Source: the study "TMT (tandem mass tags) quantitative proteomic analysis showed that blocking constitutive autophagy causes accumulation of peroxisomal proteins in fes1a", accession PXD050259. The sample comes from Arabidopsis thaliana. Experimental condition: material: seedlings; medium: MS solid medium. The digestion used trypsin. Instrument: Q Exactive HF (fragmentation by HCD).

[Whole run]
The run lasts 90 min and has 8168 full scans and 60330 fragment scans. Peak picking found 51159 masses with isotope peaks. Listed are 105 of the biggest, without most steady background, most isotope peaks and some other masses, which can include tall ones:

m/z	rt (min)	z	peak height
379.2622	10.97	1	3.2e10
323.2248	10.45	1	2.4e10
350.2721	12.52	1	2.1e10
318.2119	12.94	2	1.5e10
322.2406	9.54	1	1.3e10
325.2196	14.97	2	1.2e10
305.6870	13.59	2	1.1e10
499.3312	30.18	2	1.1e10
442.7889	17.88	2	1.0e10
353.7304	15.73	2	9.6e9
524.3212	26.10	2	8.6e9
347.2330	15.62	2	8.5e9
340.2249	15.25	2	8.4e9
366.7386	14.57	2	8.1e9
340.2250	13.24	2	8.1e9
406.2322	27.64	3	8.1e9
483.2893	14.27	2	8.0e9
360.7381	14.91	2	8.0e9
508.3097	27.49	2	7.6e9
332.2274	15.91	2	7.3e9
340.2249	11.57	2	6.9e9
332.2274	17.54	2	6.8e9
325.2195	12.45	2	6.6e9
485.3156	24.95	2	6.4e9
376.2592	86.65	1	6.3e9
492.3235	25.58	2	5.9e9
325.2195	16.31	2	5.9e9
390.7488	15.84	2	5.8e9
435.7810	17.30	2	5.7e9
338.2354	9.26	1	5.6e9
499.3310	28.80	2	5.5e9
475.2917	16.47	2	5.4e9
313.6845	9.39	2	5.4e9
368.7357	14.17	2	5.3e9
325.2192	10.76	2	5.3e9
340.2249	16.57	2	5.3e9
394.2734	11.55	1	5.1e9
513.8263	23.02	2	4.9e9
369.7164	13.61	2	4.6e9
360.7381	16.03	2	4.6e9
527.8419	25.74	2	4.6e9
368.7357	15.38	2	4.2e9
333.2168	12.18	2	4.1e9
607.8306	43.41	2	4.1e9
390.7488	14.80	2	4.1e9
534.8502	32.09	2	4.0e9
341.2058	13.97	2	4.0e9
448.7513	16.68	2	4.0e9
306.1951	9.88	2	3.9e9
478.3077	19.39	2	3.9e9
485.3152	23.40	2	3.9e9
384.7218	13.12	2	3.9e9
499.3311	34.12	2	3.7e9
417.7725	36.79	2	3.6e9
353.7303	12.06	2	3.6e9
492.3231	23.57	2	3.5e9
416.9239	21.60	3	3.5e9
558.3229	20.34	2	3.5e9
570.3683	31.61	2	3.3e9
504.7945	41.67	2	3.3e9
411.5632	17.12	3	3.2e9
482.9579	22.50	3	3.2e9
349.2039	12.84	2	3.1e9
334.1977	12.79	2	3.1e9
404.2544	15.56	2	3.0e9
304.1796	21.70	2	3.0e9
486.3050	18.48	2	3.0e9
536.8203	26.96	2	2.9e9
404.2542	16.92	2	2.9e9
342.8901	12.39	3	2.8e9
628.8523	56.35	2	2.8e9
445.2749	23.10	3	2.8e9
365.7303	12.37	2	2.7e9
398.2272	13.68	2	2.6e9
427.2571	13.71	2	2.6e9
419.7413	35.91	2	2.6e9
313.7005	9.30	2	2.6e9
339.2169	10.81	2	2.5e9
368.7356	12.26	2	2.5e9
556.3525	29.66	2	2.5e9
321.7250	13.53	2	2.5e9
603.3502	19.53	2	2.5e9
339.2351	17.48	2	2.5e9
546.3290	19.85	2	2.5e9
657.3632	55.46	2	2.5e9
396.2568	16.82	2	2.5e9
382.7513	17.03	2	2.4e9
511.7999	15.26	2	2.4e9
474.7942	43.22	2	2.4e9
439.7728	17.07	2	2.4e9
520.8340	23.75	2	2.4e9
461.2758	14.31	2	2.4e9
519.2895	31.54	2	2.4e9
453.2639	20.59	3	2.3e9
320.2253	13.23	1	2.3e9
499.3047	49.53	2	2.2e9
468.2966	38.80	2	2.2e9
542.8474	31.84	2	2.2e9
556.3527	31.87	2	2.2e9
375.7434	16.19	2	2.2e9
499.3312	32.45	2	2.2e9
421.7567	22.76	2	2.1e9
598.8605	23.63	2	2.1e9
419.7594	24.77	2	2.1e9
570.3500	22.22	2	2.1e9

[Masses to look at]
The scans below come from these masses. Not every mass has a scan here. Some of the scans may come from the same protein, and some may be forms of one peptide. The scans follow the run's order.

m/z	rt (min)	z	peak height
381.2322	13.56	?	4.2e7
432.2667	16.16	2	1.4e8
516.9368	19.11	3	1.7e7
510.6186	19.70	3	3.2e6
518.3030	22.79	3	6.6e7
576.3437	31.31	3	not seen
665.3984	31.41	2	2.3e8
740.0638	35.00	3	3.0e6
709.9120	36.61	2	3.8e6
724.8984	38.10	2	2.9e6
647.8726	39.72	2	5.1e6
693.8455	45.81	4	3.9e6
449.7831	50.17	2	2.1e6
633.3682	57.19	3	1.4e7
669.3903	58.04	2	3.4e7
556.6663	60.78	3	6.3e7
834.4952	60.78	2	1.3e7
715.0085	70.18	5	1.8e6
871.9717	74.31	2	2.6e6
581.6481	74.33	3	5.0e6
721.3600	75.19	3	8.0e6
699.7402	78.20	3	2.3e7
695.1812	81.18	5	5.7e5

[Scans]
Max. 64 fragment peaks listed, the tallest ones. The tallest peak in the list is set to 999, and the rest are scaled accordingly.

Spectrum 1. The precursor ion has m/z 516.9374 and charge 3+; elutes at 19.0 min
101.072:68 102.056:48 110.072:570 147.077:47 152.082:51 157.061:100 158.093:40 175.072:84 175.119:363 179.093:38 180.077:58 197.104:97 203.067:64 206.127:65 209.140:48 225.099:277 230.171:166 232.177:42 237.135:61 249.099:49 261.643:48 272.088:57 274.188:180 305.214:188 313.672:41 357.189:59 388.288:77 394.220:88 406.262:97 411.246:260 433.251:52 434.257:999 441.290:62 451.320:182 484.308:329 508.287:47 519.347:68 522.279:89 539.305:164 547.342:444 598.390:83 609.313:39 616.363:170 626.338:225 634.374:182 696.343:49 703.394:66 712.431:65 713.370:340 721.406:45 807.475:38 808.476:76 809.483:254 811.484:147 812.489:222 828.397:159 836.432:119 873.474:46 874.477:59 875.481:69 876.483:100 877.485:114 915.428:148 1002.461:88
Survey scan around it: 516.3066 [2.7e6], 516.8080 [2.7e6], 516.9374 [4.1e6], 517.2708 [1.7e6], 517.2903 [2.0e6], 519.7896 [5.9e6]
Marked peaks: b1 at 434.26 | imm H at 110.07 | b2 at 547.34 | y1 at 175.12 | y6 at 713.37 | y3 at 411.25 | y5 at 626.34 | cleaved tag at 305.21 | b3 at 634.37 | y2 at 274.19 | b3-H2O at 616.36 | y4 at 539.31 | y7 at 828.40 | y8 at 915.43 | b5 at 836.43 | int. SS-H2O at 157.06 | a1 at 406.26 | y4-NH3 at 522.28 | y9 at 1002.46 | y3-NH3 at 394.22 | int. SS at 175.07 | imm Q at 101.07 | a2 at 519.35 | b4-H2O at 703.39 | y3++ at 206.13 | int. SD at 203.07 | int. HV at 237.14 | y6++ at 357.19 | y6-NH3 at 696.34 | int. HV-CO at 209.14 | imm E at 102.06 | y4-NH3++ at 261.64 | int. SS-CO at 147.08 | b4 at 721.41 | y5++ at 313.67 | y1-NH3 at 158.09 | y5-NH3 at 609.31
ID: [+304.2071]-ELSSDSSQHVR (confidence 99%)
Source protein: Serine/threonine-protein phosphatase 2A 65 kDa regulatory subunit A alpha isoform (PP2AA1, Q38845) (or a close relative)

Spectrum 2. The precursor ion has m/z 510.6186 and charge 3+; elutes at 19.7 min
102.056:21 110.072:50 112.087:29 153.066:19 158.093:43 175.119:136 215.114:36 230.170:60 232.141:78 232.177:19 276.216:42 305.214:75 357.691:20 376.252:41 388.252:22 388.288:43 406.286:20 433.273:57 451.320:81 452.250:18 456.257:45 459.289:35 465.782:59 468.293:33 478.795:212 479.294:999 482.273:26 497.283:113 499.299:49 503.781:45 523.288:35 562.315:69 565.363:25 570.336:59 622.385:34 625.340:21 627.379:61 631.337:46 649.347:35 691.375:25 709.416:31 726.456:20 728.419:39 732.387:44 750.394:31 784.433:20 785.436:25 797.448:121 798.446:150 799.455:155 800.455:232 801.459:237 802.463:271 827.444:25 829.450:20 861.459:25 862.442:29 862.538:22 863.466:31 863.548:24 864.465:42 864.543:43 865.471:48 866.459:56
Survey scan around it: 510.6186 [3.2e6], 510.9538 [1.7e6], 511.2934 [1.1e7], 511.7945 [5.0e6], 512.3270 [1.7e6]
Marked peaks: y1 at 451.32 | cleaved tag at 305.21 | b3 at 562.32 | b2 at 433.27 | b4-H2O at 631.34 | b5-H2O at 732.39 | b1 at 376.25 | b4 at 649.35 | y3 at 622.39 | b5 at 750.39 | y4 at 709.42 | y2 at 565.36 | imm E at 102.06
ID: [+304.2071]-AGESTASGNK[+304.2071] (confidence 90%)
Source protein: Putative transferase At4g12130, mitochondrial (At4g12130, Q8L733)

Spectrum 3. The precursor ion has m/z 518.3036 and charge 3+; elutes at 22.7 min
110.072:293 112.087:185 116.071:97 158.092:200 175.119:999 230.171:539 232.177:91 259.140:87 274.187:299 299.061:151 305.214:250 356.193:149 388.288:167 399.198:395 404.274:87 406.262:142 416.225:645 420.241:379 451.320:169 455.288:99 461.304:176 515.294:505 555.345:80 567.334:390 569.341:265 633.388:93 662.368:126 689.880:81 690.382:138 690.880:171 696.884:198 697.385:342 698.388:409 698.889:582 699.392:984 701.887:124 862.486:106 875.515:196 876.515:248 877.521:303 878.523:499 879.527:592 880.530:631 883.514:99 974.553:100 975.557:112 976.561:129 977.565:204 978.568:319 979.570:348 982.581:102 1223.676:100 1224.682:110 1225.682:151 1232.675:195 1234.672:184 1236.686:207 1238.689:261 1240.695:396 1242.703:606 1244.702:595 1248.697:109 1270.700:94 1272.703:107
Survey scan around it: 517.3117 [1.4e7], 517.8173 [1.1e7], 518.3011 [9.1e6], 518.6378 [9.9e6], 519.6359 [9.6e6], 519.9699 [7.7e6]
Marked peaks: y1 at 175.12 | y4 at 416.23 | y5 at 515.29 | y4-NH3 at 399.20 | y8++ at 567.33 | b1 at 420.24 | b5++ at 569.34 | cleaved tag at 305.21 | y1-NH3 at 158.09 | imm R-NH3 at 112.09 | b3++ at 455.29
ID: [+304.2071]-DGK[+304.2071]EVPGSR (confidence 85%)
Source protein: Thioredoxin X, chloroplastic (ATHX, Q8LD49)

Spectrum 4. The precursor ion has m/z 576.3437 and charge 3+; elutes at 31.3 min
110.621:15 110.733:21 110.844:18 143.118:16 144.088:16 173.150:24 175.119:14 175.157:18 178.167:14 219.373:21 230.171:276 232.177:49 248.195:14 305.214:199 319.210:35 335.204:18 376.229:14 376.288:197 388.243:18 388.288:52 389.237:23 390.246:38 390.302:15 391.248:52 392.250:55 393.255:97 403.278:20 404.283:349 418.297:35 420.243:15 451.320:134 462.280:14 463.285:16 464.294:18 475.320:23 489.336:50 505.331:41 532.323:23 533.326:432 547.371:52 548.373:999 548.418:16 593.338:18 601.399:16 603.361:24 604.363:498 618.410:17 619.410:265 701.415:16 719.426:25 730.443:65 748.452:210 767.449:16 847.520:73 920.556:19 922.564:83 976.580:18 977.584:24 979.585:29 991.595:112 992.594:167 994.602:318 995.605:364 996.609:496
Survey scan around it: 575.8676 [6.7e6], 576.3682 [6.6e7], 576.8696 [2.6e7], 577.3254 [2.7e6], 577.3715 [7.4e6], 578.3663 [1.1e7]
Marked peaks: no assignments
ID: none found

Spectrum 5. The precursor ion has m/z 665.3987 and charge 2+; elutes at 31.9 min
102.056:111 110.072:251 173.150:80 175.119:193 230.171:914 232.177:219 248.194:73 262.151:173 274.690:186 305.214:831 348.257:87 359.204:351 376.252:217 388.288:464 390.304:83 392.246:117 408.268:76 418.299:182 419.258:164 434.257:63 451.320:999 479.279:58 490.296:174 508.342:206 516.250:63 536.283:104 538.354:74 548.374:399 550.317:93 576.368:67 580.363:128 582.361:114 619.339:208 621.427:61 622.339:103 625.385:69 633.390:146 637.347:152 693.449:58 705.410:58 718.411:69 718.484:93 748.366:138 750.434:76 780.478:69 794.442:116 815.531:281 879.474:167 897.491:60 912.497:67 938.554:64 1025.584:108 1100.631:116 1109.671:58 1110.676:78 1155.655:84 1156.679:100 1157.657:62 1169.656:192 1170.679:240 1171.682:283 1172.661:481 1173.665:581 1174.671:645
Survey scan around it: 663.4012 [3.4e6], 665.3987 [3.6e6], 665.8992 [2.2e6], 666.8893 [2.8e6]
Marked peaks: no assignments
ID: no reliable match
A peptide near this m/z would explain some peaks: [+304.2071]-LASESSK[+304.2071], charge 2, m/z 665.40; its peaks: y1 at 451.32 | y2 at 538.35 | b3 at 576.37 | y3 at 625.39 | b4 at 705.41 | b6 at 879.47 | y6 at 912.50

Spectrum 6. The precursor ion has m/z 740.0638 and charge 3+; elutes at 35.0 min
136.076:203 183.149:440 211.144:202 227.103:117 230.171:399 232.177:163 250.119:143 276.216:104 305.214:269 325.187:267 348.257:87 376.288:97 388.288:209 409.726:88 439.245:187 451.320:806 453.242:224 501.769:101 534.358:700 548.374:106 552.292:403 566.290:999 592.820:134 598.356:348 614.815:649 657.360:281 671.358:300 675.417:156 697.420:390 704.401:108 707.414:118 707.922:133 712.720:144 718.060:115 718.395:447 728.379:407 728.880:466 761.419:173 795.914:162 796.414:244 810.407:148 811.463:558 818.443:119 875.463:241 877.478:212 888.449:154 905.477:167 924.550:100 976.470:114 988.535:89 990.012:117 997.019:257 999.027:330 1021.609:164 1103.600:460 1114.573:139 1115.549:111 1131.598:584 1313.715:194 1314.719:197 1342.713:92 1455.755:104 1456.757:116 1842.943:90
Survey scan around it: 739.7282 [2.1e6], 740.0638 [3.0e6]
Marked peaks: y9++ at 552.29 | y7++ at 453.24 | y12++ at 877.48 | y7 at 905.48 | y7-NH3 at 888.45 | y6 at 818.44 | y8++ at 501.77 | y6++ at 409.73
ID: [+304.2071]-C[+57.0215]MK[+304.2071]STPSVC[+57.0215]LDRR (confidence 65%)
Source protein: hypothetical protein (AT9943_LOCUS9145, A0A7G2EG54), if the peptide is right

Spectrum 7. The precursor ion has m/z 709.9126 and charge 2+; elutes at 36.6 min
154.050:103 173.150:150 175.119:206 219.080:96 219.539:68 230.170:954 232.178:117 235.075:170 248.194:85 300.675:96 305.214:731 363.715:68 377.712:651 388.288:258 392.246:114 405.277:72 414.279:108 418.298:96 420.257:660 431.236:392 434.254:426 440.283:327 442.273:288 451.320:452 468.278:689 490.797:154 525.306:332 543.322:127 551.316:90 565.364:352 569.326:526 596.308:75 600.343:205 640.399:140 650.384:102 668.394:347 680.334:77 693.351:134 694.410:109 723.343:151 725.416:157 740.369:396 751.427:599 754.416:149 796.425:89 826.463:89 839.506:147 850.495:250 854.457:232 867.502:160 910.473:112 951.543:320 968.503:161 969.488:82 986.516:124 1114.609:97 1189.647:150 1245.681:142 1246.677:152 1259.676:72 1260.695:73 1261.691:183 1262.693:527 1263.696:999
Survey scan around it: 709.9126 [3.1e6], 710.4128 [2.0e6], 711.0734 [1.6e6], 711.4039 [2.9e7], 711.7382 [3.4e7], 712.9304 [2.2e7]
Marked peaks: cleaved tag at 305.21 | b1 at 468.28 | y4 at 751.43 | b2 at 569.33 | y1 at 451.32 | y2 at 565.36 | b3 at 668.39 | a1 at 440.28 | y6 at 951.54 | y5 at 850.50 | b5 at 854.46 | b6 at 968.50 | b4 at 725.42 | a3 at 640.40 | y3 at 694.41 | b3-H2O at 650.38 | b2-H2O at 551.32 | a5 at 826.46
ID: [+304.2071]-YTVGENK[+304.2071] (confidence 99%)
Source protein: Early nodulin-like protein 17 (ENODL17, Q39131)

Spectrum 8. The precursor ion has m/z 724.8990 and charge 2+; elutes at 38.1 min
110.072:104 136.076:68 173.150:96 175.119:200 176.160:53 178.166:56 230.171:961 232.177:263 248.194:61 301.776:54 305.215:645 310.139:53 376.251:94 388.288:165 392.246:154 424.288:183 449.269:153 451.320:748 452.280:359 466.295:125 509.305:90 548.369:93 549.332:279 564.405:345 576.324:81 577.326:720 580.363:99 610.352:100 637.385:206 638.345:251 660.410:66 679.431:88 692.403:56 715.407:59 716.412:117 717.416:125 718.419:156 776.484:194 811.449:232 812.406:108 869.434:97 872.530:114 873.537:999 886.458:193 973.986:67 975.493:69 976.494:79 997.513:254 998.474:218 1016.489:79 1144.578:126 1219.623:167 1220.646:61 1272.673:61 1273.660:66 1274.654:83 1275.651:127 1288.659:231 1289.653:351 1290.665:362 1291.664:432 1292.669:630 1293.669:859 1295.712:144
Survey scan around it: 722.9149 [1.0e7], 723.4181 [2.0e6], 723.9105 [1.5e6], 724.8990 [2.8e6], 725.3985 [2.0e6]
Marked peaks: y1 at 451.32 | cleaved tag at 305.22 | b1 at 452.28 | y7 at 997.51 | b3 at 638.35 | y5 at 811.45 | b7 at 998.47 | y3 at 637.39 | a1 at 424.29 | b5 at 812.41 | a3 at 610.35 | y2 at 580.36 | b6 at 869.43 | b2 at 509.31
ID: [+304.2071]-FGESSGEK[+304.2071] (confidence 99%)
Source protein: Putative transferase At4g12130, mitochondrial (At4g12130, Q8L733)
Likely co-fragmented peptide: [+304.2071]-SGQPPDLK[+304.2071], charge 2, m/z 725.43; its peaks: b2 at 449.27 | y2 at 564.41 | b3 at 577.33 | y3 at 679.43 | y4 at 776.48 | y5 at 873.54 | b6 at 886.46

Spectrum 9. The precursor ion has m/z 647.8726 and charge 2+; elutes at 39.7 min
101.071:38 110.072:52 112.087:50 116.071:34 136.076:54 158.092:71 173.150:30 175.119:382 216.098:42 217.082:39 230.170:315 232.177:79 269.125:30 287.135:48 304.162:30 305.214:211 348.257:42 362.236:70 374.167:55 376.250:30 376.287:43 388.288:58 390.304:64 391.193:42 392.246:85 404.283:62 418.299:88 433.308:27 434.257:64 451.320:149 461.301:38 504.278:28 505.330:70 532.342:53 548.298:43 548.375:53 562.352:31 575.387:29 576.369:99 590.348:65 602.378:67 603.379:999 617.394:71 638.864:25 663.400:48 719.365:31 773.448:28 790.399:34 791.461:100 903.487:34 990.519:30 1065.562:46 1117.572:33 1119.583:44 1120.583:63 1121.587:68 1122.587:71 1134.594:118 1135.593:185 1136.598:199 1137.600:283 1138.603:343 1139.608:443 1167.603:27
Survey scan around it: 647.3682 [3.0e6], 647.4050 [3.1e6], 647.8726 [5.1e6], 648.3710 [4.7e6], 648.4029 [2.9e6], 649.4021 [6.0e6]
Marked peaks: y1 at 175.12 | cleaved tag at 305.21 | b5 at 791.46 | b3 at 576.37 | b1 at 392.25 | y1-NH3 at 158.09 | b2 at 505.33 | y3-NH3 at 374.17 | a3 at 548.38 | imm R-NH3 at 112.09 | b4 at 663.40 | y2-NH3 at 287.14 | y3 at 391.19 | imm Q at 101.07 | y7 at 790.40 | y8 at 903.49 | y6 at 719.37 | y2 at 304.16 | b5-H2O at 773.45 | y4 at 504.28 | precursor-H2O++ at 638.86
ID: [+304.2071]-SLASQISER (confidence 90%)
Source protein: GDT1-like protein 4 (At1g25520, Q9C6M1) (or a close relative)

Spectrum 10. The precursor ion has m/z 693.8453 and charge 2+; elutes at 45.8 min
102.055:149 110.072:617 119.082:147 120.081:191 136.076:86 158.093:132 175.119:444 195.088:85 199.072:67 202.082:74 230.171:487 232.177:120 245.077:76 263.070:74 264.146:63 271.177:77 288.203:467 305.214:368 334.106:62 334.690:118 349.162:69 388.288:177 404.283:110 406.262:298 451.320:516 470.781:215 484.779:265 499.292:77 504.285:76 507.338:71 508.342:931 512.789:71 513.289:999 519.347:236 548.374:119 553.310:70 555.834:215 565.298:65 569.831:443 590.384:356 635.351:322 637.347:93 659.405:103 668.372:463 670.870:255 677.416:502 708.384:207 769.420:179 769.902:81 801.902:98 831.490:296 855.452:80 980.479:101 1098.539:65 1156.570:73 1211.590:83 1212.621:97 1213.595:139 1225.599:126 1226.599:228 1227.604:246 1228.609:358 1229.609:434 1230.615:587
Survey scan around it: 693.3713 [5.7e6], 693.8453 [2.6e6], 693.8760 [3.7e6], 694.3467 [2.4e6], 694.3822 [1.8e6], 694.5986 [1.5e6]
Marked peaks: no assignments
ID: unassigned
A peptide near this m/z would explain some peaks: [+304.2071]-TGSSAFNELR, charge 2, m/z 693.37; its peaks: y1 at 175.12 | y2 at 288.20 | b4 at 637.35 | b5 at 708.38 | b6 at 855.45 | y9 at 980.48 | b8 at 1098.54

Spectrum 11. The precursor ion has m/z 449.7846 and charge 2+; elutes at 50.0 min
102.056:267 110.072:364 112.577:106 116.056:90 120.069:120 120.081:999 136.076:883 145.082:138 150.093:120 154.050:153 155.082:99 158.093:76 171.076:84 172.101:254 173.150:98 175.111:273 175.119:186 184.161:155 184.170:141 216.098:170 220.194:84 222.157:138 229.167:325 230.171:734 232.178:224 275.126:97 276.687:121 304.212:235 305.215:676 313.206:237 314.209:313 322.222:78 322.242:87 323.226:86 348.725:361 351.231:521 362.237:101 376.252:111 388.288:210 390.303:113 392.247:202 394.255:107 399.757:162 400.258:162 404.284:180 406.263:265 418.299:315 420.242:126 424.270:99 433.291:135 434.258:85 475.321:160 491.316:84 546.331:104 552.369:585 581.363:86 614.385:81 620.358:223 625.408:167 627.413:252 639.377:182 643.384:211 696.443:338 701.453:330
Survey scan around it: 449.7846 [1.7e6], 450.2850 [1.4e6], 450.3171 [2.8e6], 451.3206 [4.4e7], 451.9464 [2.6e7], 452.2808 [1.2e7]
Marked peaks: no assignments
ID: no reliable match

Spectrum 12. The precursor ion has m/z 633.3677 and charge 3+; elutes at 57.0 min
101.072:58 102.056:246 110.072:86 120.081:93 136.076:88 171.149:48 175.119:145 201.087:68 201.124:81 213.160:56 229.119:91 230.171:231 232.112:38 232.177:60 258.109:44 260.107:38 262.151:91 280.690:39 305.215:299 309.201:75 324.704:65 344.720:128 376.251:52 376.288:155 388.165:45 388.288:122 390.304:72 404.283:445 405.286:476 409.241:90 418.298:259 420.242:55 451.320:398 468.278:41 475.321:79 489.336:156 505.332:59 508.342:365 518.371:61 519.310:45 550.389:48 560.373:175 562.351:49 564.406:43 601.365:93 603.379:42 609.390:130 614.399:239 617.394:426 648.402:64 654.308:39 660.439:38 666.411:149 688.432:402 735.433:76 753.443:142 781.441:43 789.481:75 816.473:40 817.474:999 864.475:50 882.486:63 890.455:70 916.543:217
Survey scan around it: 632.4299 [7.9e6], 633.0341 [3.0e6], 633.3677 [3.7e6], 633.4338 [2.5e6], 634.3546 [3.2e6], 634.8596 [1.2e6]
Marked peaks: b6 at 817.47 | b4 at 617.39 | b5 at 688.43 | y1 at 451.32 | y2 at 508.34 | cleaved tag at 305.22 | b1 at 418.30 | imm E at 102.06 | b7 at 916.54 | b3 at 560.37 | b2 at 489.34 | y4 at 666.41 | y5 at 753.44 | y3 at 609.39 | int. EV at 229.12 | int. EV-CO at 201.12 | y5-H2O at 735.43 | a6 at 789.48 | a1 at 390.30 | int. AE at 201.09 | y4-H2O++ at 324.70 | y4-H2O at 648.40 | y6 at 882.49 | y6-H2O at 864.48 | int. GAE at 258.11 | a5 at 660.44
ID: [+304.2071]-IAAGAEVVESGTGK[+304.2071] at M+1 (confidence 99%)
Source protein: Putative transferase At4g12130, mitochondrial (At4g12130, Q8L733)

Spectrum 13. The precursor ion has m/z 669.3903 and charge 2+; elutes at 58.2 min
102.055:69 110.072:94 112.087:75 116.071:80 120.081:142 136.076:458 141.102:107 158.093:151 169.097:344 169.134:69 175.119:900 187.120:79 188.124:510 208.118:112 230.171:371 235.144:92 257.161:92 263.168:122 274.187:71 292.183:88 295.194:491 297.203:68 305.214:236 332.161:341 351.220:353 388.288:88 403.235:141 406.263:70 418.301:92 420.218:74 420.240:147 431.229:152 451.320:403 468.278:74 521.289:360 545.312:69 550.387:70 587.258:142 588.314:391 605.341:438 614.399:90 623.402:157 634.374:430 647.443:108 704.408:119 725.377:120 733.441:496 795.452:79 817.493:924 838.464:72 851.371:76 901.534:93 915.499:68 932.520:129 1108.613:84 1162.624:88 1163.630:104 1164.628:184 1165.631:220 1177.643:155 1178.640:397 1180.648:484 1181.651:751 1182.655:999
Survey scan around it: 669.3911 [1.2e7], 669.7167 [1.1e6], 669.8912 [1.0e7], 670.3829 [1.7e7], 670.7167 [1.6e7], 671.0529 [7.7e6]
Marked peaks: y7 at 817.49 | y1 at 175.12 | b4 at 733.44 | imm Y at 136.08 | y5 at 605.34 | b3 at 634.37 | y5-NH3 at 588.31 | b2 at 521.29 | int. PAY at 332.16 | cleaved tag at 305.21 | int. VPAY at 431.23 | y1-NH3 at 158.09 | y8 at 932.52 | y6 at 704.41 | b6 at 901.53 | y2-NH3 at 257.16 | imm R-NH3 at 112.09 | y2 at 274.19 | b1 at 406.26 | y8-NH3 at 915.50
ID: [+304.2071]-TDLVPAYVR (confidence 99%)
Source protein: Serine/threonine-protein phosphatase 2A 65 kDa regulatory subunit A alpha isoform (PP2AA1, Q38845)

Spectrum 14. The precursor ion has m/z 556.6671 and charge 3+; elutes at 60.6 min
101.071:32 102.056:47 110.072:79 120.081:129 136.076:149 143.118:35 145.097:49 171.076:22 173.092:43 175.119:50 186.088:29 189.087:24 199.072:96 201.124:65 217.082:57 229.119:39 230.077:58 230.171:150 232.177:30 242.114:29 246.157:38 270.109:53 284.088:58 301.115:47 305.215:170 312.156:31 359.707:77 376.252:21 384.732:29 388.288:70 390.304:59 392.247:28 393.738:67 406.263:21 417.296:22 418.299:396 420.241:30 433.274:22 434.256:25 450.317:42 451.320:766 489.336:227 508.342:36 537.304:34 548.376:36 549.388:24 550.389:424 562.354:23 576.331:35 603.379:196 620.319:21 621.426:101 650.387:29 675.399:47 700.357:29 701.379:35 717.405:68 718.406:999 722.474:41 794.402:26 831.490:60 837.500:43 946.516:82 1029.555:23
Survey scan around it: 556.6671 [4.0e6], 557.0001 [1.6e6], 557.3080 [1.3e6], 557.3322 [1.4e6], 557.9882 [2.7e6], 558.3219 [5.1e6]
Marked peaks: b4 at 718.41 | y1 at 451.32 | y2 at 550.39 | b1 at 418.30 | b2 at 489.34 | b3 at 603.38 | cleaved tag at 305.22 | y3 at 621.43 | int. DT-H2O at 199.07 | b6 at 946.52 | int. DI-CO at 201.12 | b5 at 831.49 | a1 at 390.30 | int. ND at 230.08 | int. DT at 217.08 | int. TA-CO at 145.10 | int. AND at 301.12 | y5 at 837.50 | int. TA at 173.09 | y4 at 722.47 | int. DI at 229.12 | b4-NH3 at 701.38 | int. AN at 186.09 | int. DT-CO at 189.09 | b7-H2O at 1029.56
ID: [+304.2071]-LANDIDTAVK[+304.2071] (confidence 99%)
Source protein: ATP-dependent zinc metalloprotease FTSH 8, chloroplastic (FTSH8, Q8W585)

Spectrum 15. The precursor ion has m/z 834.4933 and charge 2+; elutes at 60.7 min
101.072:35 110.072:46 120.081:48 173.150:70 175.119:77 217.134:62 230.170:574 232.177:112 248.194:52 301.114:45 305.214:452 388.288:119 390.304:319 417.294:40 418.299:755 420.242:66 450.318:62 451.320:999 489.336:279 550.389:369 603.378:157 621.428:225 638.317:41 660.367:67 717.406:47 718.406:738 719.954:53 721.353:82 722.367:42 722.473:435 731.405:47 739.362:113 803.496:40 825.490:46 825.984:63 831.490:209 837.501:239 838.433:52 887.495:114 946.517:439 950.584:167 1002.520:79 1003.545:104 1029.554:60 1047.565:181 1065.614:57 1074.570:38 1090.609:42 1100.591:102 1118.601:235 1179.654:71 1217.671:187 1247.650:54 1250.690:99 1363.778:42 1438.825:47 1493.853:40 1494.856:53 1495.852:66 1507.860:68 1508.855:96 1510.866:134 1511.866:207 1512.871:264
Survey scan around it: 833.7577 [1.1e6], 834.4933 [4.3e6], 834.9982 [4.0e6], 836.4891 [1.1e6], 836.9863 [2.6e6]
The same neutral mass as scan 14, at another charge and at about the same time. Shared peaks include that scan's b4, b5, b6, y1, y2, y3, y4 and y5.
Marked peaks: y1 at 451.32 | b1 at 418.30 | b4 at 718.41 | cleaved tag at 305.21 | b6 at 946.52 | y4 at 722.47 | y2 at 550.39 | a1 at 390.30 | b2 at 489.34 | y5 at 837.50 | b8 at 1118.60 | y3 at 621.43 | b5 at 831.49 | b9 at 1217.67 | b7 at 1047.57 | y6 at 950.58 | b3 at 603.38 | b8-H2O at 1100.59 | y9 at 1250.69 | y8 at 1179.65 | precursor-NH3++ at 825.98 | b7-H2O at 1029.55 | y7 at 1065.61 | precursor-H2O++ at 825.49 | int. AND at 301.11 | a8 at 1090.61 | a5 at 803.50
ID: [+304.2071]-LANDIDTAVK[+304.2071] (confidence 99%)
Source protein: ATP-dependent zinc metalloprotease FTSH 8, chloroplastic (FTSH8, Q8W585)

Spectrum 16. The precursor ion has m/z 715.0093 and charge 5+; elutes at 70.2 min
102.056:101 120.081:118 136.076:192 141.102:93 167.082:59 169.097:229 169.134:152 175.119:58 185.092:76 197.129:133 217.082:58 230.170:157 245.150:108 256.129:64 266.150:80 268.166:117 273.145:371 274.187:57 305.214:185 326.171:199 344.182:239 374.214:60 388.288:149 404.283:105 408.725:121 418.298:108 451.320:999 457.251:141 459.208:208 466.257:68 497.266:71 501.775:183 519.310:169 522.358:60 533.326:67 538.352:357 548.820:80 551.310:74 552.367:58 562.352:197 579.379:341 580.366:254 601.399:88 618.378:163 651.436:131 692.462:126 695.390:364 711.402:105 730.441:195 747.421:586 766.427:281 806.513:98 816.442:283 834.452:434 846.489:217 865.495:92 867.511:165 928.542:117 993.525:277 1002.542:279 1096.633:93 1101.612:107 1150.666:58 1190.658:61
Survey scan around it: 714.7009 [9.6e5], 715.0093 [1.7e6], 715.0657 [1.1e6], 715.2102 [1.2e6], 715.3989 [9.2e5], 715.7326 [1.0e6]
Marked peaks: y1 at 451.32 | b4 at 747.42 | b5 at 834.45 | y3 at 695.39 | b5-H2O at 816.44 | y4 at 766.43 | b7 at 1002.54 | y2 at 580.37 | int. PA at 169.10 | int. PVE at 326.17 | y2-H2O at 562.35 | int. PAK[+304.2071]E at 730.44 | cleaved tag at 305.21 | b2 at 519.31 | b3 at 618.38 | int. PV-CO at 169.13 | int. PV at 197.13 | int. PAV at 268.17 | int. PAK[+304.2071]EPT at 928.54 | b8 at 1101.61 | b1 at 404.28 | precursor-H2O^5 at 711.40 | imm E at 102.06 | int. PA-CO at 141.10 | y5 at 865.50 | int. PAK[+304.2071] at 601.40 | int. PAP at 266.15 | int. SP at 185.09 | int. SPA at 256.13 | y8 at 1190.66 | int. SP-H2O at 167.08 | int. ES at 217.08
ID: [+304.2071]-VDVESPAVLAPAK[+304.2071]EPTPAPVEVADEK[+304.2071] (confidence 99%)
Source protein: Remorin (DBP, O80837)
Likely co-fragmented peptide: [+304.2071]-LDVDVM[+15.9949]PSVSEISK[+304.2071], charge 3, m/z 715.07; its peaks: b2 at 533.33 | y2 at 538.35 | y3 at 651.44 | b5 at 846.49 | y5 at 867.51 | b6 at 993.53 | y8 at 1150.67

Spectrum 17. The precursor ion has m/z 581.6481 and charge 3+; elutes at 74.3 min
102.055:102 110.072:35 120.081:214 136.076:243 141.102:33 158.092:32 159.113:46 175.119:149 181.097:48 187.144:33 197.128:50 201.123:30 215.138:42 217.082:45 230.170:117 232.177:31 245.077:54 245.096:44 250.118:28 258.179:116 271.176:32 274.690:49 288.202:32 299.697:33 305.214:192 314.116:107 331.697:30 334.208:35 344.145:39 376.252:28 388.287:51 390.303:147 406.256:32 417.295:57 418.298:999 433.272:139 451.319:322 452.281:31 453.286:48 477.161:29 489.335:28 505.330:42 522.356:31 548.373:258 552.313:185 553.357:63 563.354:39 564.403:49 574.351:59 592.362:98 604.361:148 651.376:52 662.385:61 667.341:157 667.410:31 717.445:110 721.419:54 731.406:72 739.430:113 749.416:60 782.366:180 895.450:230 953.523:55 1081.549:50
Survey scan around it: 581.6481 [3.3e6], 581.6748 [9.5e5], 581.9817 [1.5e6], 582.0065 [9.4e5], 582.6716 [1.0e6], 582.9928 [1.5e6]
Marked peaks: b1 at 418.30 | imm Y at 136.08 | y7 at 895.45 | cleaved tag at 305.21 | y4 at 552.31 | y6 at 782.37 | y5 at 667.34 | y1 at 175.12 | a1 at 390.30 | b4-H2O at 731.41 | b3 at 662.39 | b4 at 749.42 | a4 at 721.42 | int. TI-H2O at 197.13 | y9 at 1081.55 | int. PM[+15.9949] at 245.10 | int. TI at 215.14 | int. IDD at 344.15 | int. TI-CO at 187.14 | y2-NH3 at 271.18 | y1-NH3 at 158.09 | y2 at 288.20
ID: [+304.2071]-LPM[+15.9949]SVIDDYTIR (confidence 99%)
Source protein: NAD(P)H-quinone oxidoreductase subunit I, chloroplastic (ndhI, P56755)

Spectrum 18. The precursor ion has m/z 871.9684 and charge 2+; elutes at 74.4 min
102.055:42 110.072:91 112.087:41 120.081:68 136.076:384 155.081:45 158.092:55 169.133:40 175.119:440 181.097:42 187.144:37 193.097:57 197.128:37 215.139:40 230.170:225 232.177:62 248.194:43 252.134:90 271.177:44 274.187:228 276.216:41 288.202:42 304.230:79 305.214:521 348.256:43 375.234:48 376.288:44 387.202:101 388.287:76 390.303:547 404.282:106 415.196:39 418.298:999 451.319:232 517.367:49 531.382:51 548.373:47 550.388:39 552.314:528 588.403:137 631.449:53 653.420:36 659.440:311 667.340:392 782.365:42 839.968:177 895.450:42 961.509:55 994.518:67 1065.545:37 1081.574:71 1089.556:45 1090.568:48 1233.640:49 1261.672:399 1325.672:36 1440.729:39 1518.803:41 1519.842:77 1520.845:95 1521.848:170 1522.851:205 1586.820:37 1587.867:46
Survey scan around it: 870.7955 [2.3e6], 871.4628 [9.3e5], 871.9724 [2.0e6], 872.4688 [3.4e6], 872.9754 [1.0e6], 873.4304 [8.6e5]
The same neutral mass as scan 17, at another charge and at about the same time. The peaks in common include scan 17's b1, y1, y2, y4, y5, y6 and y7.
Marked peaks: b1 at 418.30 | a1 at 390.30 | y4 at 552.31 | cleaved tag at 305.21 | y1 at 175.12 | y5 at 667.34 | imm Y at 136.08 | precursor-CH4SO++ at 839.97 | y8 at 994.52 | y1-NH3 at 158.09 | y2-NH3 at 271.18 | y2 at 288.20 | y6 at 782.37 | y7 at 895.45 | imm R-NH3 at 112.09 | int. TI at 215.14 | int. TI-CO at 187.14 | int. TI-H2O at 197.13
ID: [+304.2071]-LPM[+15.9949]SVIDDYTIR (confidence 99%)
Source protein: NAD(P)H-quinone oxidoreductase subunit I, chloroplastic (ndhI, P56755)
Likely co-fragmented peptide: [+304.2071]-LIGAPPGYVGYEEGGQLTETVR, charge 3, m/z 870.80; its peaks: y2 at 274.19 | y3 at 375.23 | b2 at 531.38 | b3 at 588.40 | b4 at 659.44 | y10 at 1089.56

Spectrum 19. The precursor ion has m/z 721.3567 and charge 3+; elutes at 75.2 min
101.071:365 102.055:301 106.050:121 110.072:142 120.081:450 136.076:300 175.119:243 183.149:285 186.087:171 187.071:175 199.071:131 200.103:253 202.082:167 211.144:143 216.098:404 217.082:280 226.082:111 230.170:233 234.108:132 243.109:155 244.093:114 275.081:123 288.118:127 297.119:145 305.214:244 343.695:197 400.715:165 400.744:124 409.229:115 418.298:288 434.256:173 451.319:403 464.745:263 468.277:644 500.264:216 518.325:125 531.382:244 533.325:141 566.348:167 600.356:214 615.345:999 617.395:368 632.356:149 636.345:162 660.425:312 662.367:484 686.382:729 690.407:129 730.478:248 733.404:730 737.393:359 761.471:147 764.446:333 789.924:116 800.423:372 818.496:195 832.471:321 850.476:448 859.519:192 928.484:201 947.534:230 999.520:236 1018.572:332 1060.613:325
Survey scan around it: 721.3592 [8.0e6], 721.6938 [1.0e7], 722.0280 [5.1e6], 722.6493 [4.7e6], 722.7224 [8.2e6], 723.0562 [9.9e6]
Marked peaks: b2 at 615.35 | b3 at 686.38 | b1 at 468.28 | imm F at 120.08 | y2-H2O at 216.10 | b4 at 800.42 | imm Q at 101.07 | imm Y at 136.08 | y2-NH3 at 217.08 | cleaved tag at 305.21 | b6 at 999.52 | b5 at 928.48 | y2 at 234.11 | y3-NH3 at 288.12 | y1 at 106.05
ID: [+304.2071]-YFANQALNSIDGSTAAQS (confidence 90%)
Source protein: Serine/threonine-protein phosphatase 2A 65 kDa regulatory subunit A alpha isoform (PP2AA1, Q38845)
Likely co-fragmented peptide: [+304.2071]-VNVIEAQDLIPTDK[+304.2071], charge 3, m/z 721.75; its peaks: y1 at 451.32 | b2 at 518.33 | y2 at 566.35 | b3 at 617.40 | b4 at 730.48 | y4 at 764.45 | b5 at 859.52

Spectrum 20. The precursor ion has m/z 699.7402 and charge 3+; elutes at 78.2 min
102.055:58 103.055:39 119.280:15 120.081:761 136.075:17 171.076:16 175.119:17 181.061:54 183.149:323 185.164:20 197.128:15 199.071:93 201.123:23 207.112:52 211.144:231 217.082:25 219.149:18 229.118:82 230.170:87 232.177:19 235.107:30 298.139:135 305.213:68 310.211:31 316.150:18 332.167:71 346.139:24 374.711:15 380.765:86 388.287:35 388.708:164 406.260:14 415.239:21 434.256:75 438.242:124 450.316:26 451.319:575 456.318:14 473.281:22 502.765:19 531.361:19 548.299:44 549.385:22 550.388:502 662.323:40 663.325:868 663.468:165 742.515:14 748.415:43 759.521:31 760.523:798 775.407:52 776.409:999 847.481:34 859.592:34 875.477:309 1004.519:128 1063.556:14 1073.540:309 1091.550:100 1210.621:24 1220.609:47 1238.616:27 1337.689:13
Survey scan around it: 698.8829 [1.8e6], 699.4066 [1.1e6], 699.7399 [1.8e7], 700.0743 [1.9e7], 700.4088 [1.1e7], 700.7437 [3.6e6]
Marked peaks: b4 at 776.41 | b3 at 663.33 | y4 at 760.52 | imm F at 120.08 | y1 at 451.32 | y2 at 550.39 | int. PL-CO at 183.15 | b5 at 875.48 | b7-H2O at 1073.54 | int. PL at 211.14 | y3 at 663.47 | int. VES-H2O at 298.14 | b6 at 1004.52 | b7 at 1091.55 | int. ES-H2O at 199.07 | y4++ at 380.77 | int. DL at 229.12 | b1 at 434.26 | cleaved tag at 305.21 | imm E at 102.06 | int. SF-CO at 207.11 | b8-H2O at 1220.61 | b2 at 548.30 | a4 at 748.42 | y5 at 859.59 | a5 at 847.48 | int. VPL at 310.21 | int. SF at 235.11 | b8 at 1238.62 | int. ES at 217.08 | a8 at 1210.62 | int. DL-CO at 201.12 | int. VES at 316.15 | int. VP at 197.13 | a7 at 1063.56 | y4-H2O at 742.52 | a1 at 406.26 | b9 at 1337.69
ID: [+304.2071]-ENDLVESFVPLVK[+304.2071] (confidence 99%)
Source protein: Serine/threonine-protein phosphatase 2A 65 kDa regulatory subunit A alpha isoform (PP2AA1, Q38845)

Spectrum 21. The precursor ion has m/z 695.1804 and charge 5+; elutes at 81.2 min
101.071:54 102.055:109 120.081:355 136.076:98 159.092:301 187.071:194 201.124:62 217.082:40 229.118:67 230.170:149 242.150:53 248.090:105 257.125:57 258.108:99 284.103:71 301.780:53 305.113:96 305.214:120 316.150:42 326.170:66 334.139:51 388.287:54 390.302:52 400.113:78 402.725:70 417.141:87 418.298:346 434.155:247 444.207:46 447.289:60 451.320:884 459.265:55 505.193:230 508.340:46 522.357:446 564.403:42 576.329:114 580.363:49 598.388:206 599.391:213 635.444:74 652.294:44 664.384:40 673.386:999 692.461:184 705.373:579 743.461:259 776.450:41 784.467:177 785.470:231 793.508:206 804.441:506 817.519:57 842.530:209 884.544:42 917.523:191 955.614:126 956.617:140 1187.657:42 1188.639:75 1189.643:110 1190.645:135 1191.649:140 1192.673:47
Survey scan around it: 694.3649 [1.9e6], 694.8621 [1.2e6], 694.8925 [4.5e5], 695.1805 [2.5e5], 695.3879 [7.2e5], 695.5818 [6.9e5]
Marked peaks: y1 at 451.32 | b4 at 705.37 | b5 at 804.44 | y2 at 522.36 | imm F at 120.08 | y5 at 793.51 | b6 at 917.52 | y4 at 692.46 | cleaved tag at 305.21 | b3 at 576.33 | imm E at 102.06 | y3 at 635.44 | b2 at 447.29 | imm Q at 101.07 | int. GLA at 242.15 | int. FGE at 334.14 | int. SDLQ at 444.21 | int. SEV at 316.15 | a5 at 776.45
ID: [+304.2071]-AAEEVIFGESEVTTGAVSDLQQITGLAK[+304.2071] (confidence 90%)
Source protein: ATP-dependent zinc metalloprotease FTSH 8, chloroplastic (FTSH8, Q8W585)

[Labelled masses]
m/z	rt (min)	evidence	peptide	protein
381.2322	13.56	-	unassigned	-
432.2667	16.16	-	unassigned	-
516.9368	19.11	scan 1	[+304.2071]-ELSSDSSQHVR	PP2AA1 (or a close relative)
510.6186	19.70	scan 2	[+304.2071]-AGESTASGNK[+304.2071]	At4g12130
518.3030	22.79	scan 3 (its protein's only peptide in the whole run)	[+304.2071]-DGK[+304.2071]EVPGSR	ATHX (rests on one peptide)
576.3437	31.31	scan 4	unassigned	-
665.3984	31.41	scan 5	unassigned	-
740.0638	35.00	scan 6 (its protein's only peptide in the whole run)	[+304.2071]-C[+57.0215]MK[+304.2071]STPSVC[+57.0215]LDRR (uncertain)	hypothetical protein (A0A7G2EG54), if the peptide is right (rests on one peptide)
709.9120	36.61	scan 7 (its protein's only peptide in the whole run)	[+304.2071]-YTVGENK[+304.2071]	ENODL17 (rests on one peptide)
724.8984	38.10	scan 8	[+304.2071]-FGESSGEK[+304.2071]	At4g12130
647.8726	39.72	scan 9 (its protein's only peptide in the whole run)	[+304.2071]-SLASQISER	At1g25520 (or a close relative) (rests on one peptide)
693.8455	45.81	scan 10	unassigned	-
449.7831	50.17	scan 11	unassigned	-
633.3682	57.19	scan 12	[+304.2071]-IAAGAEVVESGTGK[+304.2071] at M+1	At4g12130
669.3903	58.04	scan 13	[+304.2071]-TDLVPAYVR	PP2AA1
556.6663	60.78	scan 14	[+304.2071]-LANDIDTAVK[+304.2071]	FTSH8
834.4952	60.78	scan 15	[+304.2071]-LANDIDTAVK[+304.2071]	FTSH8
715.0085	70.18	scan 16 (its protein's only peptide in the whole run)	[+304.2071]-VDVESPAVLAPAK[+304.2071]EPTPAPVEVADEK[+304.2071]	DBP (rests on one peptide)
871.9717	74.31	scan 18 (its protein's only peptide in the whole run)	[+304.2071]-LPM[+15.9949]SVIDDYTIR	ndhI (rests on one peptide)
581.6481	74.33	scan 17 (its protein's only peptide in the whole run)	[+304.2071]-LPM[+15.9949]SVIDDYTIR	ndhI (rests on one peptide)
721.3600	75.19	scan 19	[+304.2071]-YFANQALNSIDGSTAAQS	PP2AA1
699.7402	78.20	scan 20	[+304.2071]-ENDLVESFVPLVK[+304.2071]	PP2AA1
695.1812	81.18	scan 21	[+304.2071]-AAEEVIFGESEVTTGAVSDLQQITGLAK[+304.2071]	FTSH8

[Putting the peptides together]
- Scans 1, 13, 19 and 20: 4 peptides of Serine/threonine-protein phosphatase 2A 65 kDa regulatory subunit A alpha isoform (PP2AA1, Q38845). These scans cover residues 119-131, 279-287, 326-336 and 571-588 of its 588 residues. 1 of the peptides could also come from a close relative.
- Scans 2, 8 and 12: 3 peptides of Putative transferase At4g12130, mitochondrial (At4g12130, Q8L733). These scans cover residues 63-70, 192-201 and 318-331 of its 393 residues.
- Scans 14, 15 and 21: 2 peptides of ATP-dependent zinc metalloprotease FTSH 8, chloroplastic (FTSH8, Q8W585). These scans cover residues 541-568 and 607-616 of its 685 residues.